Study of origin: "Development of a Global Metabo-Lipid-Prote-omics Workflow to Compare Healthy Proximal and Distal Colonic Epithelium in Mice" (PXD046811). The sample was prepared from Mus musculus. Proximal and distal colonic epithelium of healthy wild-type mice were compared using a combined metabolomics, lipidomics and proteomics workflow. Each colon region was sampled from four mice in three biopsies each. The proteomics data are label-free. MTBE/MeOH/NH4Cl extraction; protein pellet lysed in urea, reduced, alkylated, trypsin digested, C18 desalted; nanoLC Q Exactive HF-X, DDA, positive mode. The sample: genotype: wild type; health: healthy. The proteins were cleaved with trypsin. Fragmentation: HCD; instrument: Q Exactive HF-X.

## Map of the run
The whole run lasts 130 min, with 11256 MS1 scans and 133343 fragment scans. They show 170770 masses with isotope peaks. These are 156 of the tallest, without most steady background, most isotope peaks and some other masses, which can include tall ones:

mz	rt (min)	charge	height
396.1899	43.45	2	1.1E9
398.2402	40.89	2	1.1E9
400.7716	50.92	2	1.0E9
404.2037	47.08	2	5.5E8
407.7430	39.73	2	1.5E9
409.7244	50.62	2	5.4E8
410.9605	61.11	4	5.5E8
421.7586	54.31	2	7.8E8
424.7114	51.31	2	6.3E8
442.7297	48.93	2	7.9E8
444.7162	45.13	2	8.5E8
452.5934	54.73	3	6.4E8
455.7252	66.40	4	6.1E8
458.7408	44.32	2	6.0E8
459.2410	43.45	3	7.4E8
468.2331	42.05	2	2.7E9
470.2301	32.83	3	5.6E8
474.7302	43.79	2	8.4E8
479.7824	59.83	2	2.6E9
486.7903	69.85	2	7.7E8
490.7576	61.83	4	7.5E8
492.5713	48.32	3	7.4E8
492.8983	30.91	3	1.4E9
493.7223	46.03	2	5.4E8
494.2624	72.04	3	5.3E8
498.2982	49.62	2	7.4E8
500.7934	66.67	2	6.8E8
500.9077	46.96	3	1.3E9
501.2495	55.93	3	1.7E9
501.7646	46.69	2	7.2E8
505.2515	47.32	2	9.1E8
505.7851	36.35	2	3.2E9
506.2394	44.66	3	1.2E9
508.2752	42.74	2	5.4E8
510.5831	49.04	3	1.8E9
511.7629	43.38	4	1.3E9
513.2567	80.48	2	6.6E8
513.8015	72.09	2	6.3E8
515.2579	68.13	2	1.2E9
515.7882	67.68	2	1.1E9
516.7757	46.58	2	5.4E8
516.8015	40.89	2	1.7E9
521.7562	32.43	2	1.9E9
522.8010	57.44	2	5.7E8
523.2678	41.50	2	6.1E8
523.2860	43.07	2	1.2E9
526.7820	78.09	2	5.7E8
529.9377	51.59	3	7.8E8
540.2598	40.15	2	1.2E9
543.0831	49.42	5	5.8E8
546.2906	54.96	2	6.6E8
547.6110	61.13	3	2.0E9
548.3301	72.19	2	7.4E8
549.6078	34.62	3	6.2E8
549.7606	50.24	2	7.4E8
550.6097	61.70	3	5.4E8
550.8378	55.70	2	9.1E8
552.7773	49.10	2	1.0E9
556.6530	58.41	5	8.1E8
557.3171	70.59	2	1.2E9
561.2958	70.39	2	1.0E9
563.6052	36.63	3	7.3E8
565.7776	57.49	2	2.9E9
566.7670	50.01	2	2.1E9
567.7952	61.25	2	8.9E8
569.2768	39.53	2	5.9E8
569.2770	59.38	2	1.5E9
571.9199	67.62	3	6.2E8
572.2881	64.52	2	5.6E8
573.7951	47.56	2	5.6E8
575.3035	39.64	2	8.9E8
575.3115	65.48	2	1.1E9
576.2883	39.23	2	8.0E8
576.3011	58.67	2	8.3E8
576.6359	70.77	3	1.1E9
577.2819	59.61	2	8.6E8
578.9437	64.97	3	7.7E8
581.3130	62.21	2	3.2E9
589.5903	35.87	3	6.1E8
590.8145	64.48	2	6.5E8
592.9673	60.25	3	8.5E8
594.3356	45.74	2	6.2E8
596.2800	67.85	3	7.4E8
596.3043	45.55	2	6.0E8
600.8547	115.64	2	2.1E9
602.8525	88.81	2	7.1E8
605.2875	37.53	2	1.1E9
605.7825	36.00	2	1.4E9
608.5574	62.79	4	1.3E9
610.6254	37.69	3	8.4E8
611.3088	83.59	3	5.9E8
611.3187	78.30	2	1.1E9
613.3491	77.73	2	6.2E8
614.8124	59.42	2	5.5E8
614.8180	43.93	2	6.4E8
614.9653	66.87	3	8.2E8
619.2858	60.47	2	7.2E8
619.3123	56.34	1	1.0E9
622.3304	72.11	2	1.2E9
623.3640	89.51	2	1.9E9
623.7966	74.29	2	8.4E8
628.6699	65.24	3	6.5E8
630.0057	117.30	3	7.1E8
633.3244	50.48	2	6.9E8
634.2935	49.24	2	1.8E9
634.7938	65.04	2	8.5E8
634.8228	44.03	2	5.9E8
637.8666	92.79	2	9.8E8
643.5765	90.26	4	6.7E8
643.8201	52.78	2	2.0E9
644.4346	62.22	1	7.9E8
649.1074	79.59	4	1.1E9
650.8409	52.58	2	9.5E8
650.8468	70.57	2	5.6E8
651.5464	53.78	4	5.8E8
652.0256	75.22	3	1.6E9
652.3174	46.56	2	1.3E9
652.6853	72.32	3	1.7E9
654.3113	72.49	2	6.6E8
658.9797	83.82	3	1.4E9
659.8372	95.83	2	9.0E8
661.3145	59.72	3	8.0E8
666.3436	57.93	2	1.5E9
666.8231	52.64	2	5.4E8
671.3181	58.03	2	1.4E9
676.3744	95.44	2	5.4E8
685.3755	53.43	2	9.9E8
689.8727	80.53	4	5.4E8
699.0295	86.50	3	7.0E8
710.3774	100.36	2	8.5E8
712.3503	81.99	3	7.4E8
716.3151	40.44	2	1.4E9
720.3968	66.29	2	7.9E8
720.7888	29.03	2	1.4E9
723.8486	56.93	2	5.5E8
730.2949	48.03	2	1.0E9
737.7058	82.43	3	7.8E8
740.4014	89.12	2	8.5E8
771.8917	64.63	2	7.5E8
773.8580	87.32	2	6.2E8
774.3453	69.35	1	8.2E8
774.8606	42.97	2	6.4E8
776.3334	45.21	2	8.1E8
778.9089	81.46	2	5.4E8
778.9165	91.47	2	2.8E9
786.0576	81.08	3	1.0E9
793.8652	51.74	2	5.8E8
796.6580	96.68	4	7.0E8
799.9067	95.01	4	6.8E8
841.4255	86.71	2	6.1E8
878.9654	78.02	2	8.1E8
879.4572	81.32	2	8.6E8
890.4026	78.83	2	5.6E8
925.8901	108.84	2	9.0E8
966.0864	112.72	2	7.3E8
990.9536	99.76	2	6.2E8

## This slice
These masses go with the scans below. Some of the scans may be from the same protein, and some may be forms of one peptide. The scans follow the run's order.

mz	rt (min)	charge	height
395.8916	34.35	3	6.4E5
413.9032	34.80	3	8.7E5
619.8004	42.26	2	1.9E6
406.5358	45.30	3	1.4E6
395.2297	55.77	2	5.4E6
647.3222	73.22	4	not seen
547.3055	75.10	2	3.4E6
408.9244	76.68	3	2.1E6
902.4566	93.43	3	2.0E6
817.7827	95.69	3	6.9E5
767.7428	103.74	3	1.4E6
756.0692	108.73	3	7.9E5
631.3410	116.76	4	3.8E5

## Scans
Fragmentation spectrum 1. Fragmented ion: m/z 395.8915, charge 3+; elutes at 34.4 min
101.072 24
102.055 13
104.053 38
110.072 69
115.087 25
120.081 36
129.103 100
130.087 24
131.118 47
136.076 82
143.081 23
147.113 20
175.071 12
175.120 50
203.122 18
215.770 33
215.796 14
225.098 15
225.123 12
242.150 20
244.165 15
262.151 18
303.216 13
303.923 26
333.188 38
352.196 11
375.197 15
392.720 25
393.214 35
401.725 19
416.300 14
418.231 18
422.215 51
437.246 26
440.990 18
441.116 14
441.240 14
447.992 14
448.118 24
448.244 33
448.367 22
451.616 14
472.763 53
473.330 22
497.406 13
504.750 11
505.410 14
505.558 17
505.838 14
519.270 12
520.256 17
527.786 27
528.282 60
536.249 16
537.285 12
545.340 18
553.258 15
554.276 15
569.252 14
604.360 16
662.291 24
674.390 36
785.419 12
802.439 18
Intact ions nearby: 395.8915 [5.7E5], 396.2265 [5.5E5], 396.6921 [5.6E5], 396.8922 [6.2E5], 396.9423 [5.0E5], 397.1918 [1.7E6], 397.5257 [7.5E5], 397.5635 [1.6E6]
Peak labels: 175.120 (y1 +R), 303.216 (y2 +K), 416.300 (y3 +L), 545.340 (y4 +E), 674.390 (y5 +E), 802.439 (y6 +Q), 401.725 (y6++), 437.246 (y7++ +A), 472.763 (y8++ +A), 242.150 (b2 +LQ), 785.419 (y6-NH3), 392.720 (y6-H2O++), 393.214 (y6-NH3++), 527.786 (y9-H2O++), 528.282 (y9-NH3++), 225.123 (b2-NH3), 101.072 (Imm-Q), 102.055 (Imm-E)
Candidate: LQAAQEELKR, 0.99

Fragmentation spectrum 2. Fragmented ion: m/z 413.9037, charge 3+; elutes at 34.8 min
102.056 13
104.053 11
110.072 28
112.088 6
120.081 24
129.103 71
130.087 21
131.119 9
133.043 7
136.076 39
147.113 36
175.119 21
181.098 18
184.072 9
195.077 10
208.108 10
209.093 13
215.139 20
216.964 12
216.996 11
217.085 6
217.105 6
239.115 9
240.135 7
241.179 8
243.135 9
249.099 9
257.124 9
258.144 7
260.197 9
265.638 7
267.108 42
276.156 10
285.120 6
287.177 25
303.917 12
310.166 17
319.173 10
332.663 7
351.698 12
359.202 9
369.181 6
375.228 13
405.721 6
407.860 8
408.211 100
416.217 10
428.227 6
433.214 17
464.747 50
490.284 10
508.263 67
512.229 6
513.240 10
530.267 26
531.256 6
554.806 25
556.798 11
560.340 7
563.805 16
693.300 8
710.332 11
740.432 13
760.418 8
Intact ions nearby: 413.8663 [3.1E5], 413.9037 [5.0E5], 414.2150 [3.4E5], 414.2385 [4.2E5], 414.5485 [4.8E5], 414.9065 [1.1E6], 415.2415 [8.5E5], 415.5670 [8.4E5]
Peak labels: 147.113 (y1 +K), 260.197 (y2 +L), 740.432 (y6), 563.805 (y9++ +EEK), 243.135 (b2 +LE), 319.173 (b5++ +EKH), 129.103 (y1-H2O), 130.087 (y1-NH3), 490.284 (y8-H2O++), 554.806 (y9-H2O++), 310.166 (b5-H2O++), 215.139 (a2), 102.056 (Imm-E), 110.072 (Imm-H)
Candidate: LEEKHETLLK, 0.99

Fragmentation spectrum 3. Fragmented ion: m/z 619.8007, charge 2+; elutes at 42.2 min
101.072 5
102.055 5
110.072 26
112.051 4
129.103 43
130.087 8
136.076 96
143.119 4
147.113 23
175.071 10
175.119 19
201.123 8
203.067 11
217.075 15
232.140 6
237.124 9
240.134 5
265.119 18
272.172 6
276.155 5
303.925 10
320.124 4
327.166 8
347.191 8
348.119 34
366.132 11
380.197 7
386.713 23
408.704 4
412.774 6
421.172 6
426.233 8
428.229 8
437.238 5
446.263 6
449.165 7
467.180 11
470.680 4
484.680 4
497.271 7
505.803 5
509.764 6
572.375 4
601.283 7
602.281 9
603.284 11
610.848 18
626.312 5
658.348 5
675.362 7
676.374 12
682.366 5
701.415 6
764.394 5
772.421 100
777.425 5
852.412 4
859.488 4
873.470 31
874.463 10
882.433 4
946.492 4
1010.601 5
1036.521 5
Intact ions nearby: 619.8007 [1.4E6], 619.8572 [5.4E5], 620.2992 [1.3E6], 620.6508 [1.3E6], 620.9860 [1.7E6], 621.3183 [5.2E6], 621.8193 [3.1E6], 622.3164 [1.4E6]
Peak labels: 147.113 (y1 +K), 276.155 (y2 +E), 347.191 (y3 +A), 446.263 (y4 +V), 675.362 (y6 +TQ), 772.421 (y7 +P), 386.713 (y7++), 873.470 (y8 +T), 437.238 (y8++), 1036.521 (y9 +Y), 203.067 (b2 +DS), 366.132 (b3 +Y), 467.180 (b4 +T), 129.103 (y1-H2O), 130.087 (y1-NH3), 658.348 (y6-NH3), 428.229 (y8-H2O++), 509.764 (y9-H2O++), 348.119 (b3-H2O), 449.165 (b4-H2O), 175.071 (a2), 237.124 (internal YT-CO), 265.119 (internal YT), 327.166 (internal PTQ), 426.233 (internal PTQV), 497.271 (internal PTQVA), 626.312 (internal PTQVAE), 101.072 (Imm-Q), 102.055 (Imm-E), 136.076 (Imm-Y)
Candidate: DSYTPTQVAEK, 0.99

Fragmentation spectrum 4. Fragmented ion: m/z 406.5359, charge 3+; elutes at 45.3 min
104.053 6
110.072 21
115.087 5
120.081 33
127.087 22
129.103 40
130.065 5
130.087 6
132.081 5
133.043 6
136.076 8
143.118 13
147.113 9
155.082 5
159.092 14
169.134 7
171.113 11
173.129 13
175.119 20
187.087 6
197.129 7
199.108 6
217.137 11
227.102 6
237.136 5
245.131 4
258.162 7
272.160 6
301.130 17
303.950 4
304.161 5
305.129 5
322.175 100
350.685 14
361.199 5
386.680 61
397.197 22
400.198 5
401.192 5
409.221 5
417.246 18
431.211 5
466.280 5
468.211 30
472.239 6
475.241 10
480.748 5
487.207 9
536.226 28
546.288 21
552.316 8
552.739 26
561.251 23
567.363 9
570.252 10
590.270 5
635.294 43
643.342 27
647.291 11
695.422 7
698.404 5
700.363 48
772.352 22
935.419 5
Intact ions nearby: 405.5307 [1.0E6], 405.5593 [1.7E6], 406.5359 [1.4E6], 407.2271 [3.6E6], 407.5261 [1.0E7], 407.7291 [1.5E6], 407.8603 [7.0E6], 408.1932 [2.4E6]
Peak labels: 175.119 (y1 +R), 361.199 (y2 +W), 475.241 (y3 +N), 590.270 (y4 +D), 647.291 (y5 +G), 472.239 (b4), 159.092 (Imm-W)
Candidate: IKDDVGDNWR, 0.90
Probably co-isolated: LGPEIER [z=2] - 171.113 (b2), 304.161 (y2), 417.246 (y3), 546.288 (y4), 643.342 (y5), 700.363 (y6)

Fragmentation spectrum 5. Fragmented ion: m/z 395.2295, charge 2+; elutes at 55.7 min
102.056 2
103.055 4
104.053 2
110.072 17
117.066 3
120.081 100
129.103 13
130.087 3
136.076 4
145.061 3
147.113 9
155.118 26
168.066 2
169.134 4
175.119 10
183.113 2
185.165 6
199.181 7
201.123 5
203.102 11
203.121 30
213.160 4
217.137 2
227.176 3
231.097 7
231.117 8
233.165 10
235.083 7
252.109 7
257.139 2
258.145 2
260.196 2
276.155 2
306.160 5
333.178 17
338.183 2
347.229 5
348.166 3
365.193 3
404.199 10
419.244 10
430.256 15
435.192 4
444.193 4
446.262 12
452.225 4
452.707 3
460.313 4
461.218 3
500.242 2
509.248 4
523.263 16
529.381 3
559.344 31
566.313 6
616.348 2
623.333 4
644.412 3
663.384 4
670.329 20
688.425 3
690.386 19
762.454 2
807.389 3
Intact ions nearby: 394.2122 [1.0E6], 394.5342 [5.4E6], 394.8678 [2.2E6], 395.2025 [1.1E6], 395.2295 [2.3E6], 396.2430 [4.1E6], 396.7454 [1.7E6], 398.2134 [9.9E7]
Peak labels: 147.113 (y1 +K), 276.155 (y2 +E), 333.178 (y3 +G), 446.262 (y4 +I), 559.344 (y5 +L), 690.386 (y6 +M), 231.117 (b2 +VM), 129.103 (y1-H2O), 130.087 (y1-NH3), 258.145 (y2-H2O), 203.121 (a2), 102.056 (Imm-E), 104.053 (Imm-M)
Candidate: VMLIGEK, 0.99
Probably co-isolated: FLNHFANYR [z=3] - 175.119 (y1), 338.183 (y2), 452.225 (y3), 523.263 (y4), 670.329 (y5), 807.389 (y6)

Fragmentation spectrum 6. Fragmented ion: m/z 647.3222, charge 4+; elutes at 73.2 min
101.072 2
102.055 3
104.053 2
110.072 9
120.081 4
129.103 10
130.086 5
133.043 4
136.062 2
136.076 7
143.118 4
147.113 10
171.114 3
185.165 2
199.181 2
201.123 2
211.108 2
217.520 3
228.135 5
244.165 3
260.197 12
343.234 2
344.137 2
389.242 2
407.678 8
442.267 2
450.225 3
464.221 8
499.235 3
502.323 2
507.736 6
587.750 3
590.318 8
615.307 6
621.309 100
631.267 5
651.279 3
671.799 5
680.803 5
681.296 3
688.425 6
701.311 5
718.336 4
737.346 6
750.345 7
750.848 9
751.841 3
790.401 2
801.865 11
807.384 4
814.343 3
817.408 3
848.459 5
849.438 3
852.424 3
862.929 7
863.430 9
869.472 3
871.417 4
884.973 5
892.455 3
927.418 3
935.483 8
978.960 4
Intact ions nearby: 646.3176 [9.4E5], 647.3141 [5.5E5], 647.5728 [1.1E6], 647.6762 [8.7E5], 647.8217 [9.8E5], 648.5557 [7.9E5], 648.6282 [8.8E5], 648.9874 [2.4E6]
Peak labels: 701.311 (y12++), 750.848 (y13++ +V), 807.384 (y14++ +L), 871.417 (y15++ +Q), 978.960 (y17++ +SQ), 228.135 (b2 +VQ), 211.108 (b2-NH3), 101.072 (Imm-Q), 102.055 (Imm-E), 104.053 (Imm-M), 110.072 (Imm-H)
Candidate: VQTSTLSQQLVEMEAERDHAASR, 0.90

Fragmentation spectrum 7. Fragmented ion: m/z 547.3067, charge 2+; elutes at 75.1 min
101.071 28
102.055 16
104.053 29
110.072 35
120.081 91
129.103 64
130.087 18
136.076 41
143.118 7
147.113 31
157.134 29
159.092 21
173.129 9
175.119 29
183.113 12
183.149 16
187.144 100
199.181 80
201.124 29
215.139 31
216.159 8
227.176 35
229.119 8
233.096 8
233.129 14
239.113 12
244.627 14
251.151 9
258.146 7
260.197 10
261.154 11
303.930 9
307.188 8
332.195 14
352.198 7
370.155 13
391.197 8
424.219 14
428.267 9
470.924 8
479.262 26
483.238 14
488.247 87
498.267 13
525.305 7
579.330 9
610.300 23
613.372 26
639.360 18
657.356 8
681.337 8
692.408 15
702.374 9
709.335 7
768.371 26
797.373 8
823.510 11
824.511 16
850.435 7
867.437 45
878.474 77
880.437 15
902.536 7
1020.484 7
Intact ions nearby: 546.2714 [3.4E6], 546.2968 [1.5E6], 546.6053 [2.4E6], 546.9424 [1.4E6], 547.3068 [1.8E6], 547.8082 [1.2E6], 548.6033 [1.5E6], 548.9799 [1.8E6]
Peak labels: 147.113 (y1 +K), 261.154 (y2 +N), 424.219 (y3 +Y), 610.300 (y4 +W), 681.337 (y5 +A), 768.371 (y6 +S), 867.437 (y7 +V), 227.176 (b2 +LI), 129.103 (y1-H2O), 130.087 (y1-NH3), 199.181 (a2), 258.146 (internal VSA), 136.076 (Imm-Y), 159.092 (Imm-W)
Candidate: LIVSAWYNK, 0.99

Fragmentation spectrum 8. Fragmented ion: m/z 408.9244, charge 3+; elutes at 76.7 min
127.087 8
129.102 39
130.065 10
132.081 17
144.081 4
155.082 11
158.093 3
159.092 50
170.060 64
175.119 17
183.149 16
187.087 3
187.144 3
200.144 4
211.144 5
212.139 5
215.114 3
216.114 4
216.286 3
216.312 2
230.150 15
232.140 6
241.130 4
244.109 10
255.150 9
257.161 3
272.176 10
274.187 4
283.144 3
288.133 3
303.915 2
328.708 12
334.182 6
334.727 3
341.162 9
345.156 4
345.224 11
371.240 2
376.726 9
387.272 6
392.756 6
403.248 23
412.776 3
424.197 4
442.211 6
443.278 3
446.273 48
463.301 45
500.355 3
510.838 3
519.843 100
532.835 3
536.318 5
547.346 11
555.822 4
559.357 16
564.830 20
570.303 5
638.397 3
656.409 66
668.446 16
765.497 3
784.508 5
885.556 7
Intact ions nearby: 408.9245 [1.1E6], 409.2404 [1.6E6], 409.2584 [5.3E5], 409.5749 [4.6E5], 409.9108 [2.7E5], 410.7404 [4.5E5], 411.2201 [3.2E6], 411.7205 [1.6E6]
Peak labels: 175.119 (y1 +R), 274.187 (y2 +V), 387.272 (y3 +L), 500.355 (y4 +L), 668.446 (y6 +PA), 334.727 (y6++), 412.776 (y7++ +R), 463.301 (y8++ +T), 519.843 (y9++ +L), 158.093 (y1-NH3), 257.161 (y2-NH3), 510.838 (y9-H2O++), 272.176 (a2), 403.248 (prec-NH3+++), 371.240 (internal LTR), 159.092 (Imm-W)
Candidate: WLTRPALLVR, 0.99

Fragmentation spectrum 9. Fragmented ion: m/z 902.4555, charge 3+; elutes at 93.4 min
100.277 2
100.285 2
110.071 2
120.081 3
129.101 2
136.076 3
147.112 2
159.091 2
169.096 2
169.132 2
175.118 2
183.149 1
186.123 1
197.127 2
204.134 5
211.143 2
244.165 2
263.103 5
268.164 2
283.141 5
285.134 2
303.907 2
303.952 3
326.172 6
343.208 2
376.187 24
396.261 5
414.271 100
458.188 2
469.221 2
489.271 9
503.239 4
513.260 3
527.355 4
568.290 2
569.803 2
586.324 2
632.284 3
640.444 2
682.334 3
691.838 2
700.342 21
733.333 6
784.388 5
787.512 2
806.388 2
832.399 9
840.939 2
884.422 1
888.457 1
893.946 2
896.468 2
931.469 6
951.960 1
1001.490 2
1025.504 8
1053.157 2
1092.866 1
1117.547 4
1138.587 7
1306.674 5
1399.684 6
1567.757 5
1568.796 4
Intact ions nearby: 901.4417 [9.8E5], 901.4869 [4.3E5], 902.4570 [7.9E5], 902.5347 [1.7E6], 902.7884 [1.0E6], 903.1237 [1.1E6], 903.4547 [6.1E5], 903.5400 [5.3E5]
Peak labels: 175.118 (y1 +R), 343.208 (y3 +PA), 503.239 (y4 +C[Carbamidomethyl]), 632.284 (y5 +E), 733.333 (y6 +T), 832.399 (y7 +V), 931.469 (y8 +V), 1117.547 (y9 +W), 1399.684 (y12 +PGQ), 1567.757 (y14 +PA), 784.388 (y14++), 840.939 (y15++ +L), 285.134 (b2 +HF), 700.342 (b6), 896.468 (b8 +PV), 1025.504 (b9 +E), 513.260 (b9++), 1138.587 (b10 +L), 569.803 (b10++), 1306.674 (b12 +PA), 691.838 (y12-NH3++), 682.334 (b6-H2O), 283.141 (internal PGQ), 326.172 (internal PVE), 469.221 (internal PGQW), 568.290 (internal PGQWV), 110.071 (Imm-H), 120.081 (Imm-F), 159.091 (Imm-W)
Candidate: HFVSTQPVELPAPGQWVVTEC[Carbamidomethyl]PAR, 0.99

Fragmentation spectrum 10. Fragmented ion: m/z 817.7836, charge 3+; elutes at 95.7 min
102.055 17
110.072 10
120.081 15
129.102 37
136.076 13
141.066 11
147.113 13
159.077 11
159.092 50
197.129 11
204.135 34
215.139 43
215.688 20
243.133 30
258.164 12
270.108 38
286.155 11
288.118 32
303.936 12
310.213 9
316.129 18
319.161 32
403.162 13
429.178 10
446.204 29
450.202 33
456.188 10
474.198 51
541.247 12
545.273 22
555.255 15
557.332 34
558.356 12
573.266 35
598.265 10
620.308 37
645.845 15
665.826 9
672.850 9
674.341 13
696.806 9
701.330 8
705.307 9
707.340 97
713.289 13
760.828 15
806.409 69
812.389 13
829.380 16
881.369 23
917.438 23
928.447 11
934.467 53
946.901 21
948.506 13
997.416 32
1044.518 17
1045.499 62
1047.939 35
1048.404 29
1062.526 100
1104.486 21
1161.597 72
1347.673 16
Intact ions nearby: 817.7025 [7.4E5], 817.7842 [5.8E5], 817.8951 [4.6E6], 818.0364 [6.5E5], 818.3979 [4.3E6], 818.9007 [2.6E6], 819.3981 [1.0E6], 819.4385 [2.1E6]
Peak labels: 147.113 (y1 +K), 806.409 (b7), 645.845 (b11++), 129.102 (y1-H2O), 102.055 (Imm-E), 110.072 (Imm-H), 120.081 (Imm-F)
Candidate: IANHLQELNKELSGIQQGFLAK, 0.60

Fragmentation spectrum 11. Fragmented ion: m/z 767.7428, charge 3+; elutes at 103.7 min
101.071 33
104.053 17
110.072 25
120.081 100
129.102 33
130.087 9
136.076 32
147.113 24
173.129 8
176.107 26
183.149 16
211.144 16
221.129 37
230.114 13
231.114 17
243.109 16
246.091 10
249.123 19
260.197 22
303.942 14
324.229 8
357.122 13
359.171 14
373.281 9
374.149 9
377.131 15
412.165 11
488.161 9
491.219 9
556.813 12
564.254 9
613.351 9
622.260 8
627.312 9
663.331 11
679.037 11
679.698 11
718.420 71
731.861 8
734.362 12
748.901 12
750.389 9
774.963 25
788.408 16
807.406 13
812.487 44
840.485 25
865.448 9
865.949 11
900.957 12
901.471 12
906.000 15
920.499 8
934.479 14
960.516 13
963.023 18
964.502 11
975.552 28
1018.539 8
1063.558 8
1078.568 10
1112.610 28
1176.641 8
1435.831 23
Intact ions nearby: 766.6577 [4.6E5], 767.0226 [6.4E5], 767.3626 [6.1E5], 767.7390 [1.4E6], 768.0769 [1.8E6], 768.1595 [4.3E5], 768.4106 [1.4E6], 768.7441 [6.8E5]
Peak labels: 147.113 (y1 +K), 260.197 (y2 +I), 373.281 (y3 +I), 812.487 (y7), 975.552 (y8 +Y), 1112.610 (y9 +H), 556.813 (y9++), 613.351 (y10++ +I), 1435.831 (y12 +PI), 718.420 (y12++), 774.963 (y13++ +L), 840.485 (y14++ +M), 906.000 (y15++ +M), 963.023 (y16++ +N), 249.123 (b2 +FT), 622.260 (b5 +QNM), 129.102 (y1-H2O), 130.087 (y1-NH3), 1018.539 (y17-NH3++), 231.114 (b2-H2O), 359.171 (b3-H2O), 221.129 (a2), 183.149 (internal LP-CO), 211.144 (internal LP), 230.114 (internal TQ), 243.109 (internal QN), 246.091 (internal NM), 324.229 (internal LPI), 374.149 (internal QNM), 377.131 (internal NMM), 101.071 (Imm-Q), 104.053 (Imm-M), 110.072 (Imm-H), 120.081 (Imm-F), 136.076 (Imm-Y)
Candidate: FTQNMMLPIIHYPNEVIIK, 0.99

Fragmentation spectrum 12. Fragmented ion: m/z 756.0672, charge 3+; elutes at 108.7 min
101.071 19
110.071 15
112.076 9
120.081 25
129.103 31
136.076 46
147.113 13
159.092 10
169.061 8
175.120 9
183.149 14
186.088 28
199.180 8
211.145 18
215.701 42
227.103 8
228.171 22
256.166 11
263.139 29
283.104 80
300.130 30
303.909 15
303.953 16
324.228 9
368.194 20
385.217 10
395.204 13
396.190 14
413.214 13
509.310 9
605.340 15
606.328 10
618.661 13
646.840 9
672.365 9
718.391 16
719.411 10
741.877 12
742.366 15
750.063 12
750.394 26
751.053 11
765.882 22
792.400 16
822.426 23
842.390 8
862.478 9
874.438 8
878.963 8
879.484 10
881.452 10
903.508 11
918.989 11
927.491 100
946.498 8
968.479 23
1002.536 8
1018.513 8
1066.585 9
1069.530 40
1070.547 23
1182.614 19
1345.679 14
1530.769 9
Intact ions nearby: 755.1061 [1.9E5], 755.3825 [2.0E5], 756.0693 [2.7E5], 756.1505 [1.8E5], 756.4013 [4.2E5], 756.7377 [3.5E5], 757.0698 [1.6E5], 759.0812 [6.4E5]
Peak labels: 147.113 (y1 +K), 718.391 (y5), 881.452 (y6 +Y), 968.479 (y7 +S), 1069.530 (y8 +T), 1182.614 (y9 +L), 1345.679 (y10 +Y), 1530.769 (y12 +GQ), 765.882 (y12++), 822.426 (y13++ +L), 878.963 (y14++ +L), 927.491 (y15++ +P), 186.088 (b2 +QG), 300.130 (b3 +N), 413.214 (b4 +L), 129.103 (y1-H2O), 918.989 (y15-NH3++), 169.061 (b2-NH3), 283.104 (b3-NH3), 395.204 (b4-H2O), 396.190 (b4-NH3), 605.340 (b6-H2O), 606.328 (b6-NH3), 719.411 (b7-NH3), 903.508 (b9-H2O), 101.071 (a1), 385.217 (a4), 750.063 (prec-H2O+++), 750.394 (prec-NH3+++), 183.149 (internal LP-CO), 211.145 (internal LP), 324.228 (internal LPL), 509.310 (internal PLLGQ), 136.076 (Imm-Y), 159.092 (Imm-W)
Candidate: QGNLPLLGQYLTSYWEQKK, 0.99

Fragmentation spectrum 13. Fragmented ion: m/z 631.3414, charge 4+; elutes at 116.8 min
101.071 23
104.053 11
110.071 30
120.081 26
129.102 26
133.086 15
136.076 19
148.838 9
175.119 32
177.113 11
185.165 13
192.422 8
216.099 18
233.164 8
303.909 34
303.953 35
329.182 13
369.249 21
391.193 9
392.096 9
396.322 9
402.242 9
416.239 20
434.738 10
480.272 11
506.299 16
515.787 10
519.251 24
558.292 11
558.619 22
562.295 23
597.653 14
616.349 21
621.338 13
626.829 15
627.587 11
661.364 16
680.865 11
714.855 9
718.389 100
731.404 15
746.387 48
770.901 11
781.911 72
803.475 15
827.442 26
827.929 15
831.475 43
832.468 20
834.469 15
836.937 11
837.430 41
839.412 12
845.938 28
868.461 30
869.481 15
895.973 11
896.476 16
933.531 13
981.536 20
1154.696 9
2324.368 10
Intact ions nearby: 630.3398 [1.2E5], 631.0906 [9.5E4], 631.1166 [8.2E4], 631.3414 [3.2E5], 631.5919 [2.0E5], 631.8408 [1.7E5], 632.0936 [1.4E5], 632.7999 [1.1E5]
Peak labels: nothing assigned
Candidate: unknown

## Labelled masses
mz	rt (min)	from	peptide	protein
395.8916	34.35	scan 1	LQAAQEELKR	Crocc
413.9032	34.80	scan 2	LEEKHETLLK	Hook1
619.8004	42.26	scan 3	DSYTPTQVAEK	Nadsyn1
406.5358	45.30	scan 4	IKDDVGDNWR	Hook1
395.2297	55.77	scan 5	VMLIGEK	Bag1
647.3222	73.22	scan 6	VQTSTLSQQLVEMEAERDHAASR	Crocc
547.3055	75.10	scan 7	LIVSAWYNK	Hook1
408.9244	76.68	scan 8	WLTRPALLVR	Fcsk
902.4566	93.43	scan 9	HFVSTQPVELPAPGQWVVTEC[Carbamidomethyl]PAR	Fcsk
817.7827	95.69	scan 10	IANHLQELNKELSGIQQGFLAK (uncertain)	Bag1, if the peptide is right
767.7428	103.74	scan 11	FTQNMMLPIIHYPNEVIIK	Rtn4ip1
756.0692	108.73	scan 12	QGNLPLLGQYLTSYWEQKK	Fcsk
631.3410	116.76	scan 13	unknown	-

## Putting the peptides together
- Scans 1 and 6: 2 peptides of Rootletin (Crocc, Q8CJ40). These scans cover residues 630-639 and 1523-1545 of its 2009 residues.
- Scans 2, 4 and 7: 3 peptides of Protein Hook homolog 1 (Hook1, Q8BIL5). These scans cover residues 63-72, 402-411 and 664-672 of its 728 residues.
- Scans 8, 9 and 12: 3 peptides of L-fucose kinase (Fcsk, Q7TMC8). These scans cover residues 660-669, 691-714 and 976-994 of its 1090 residues.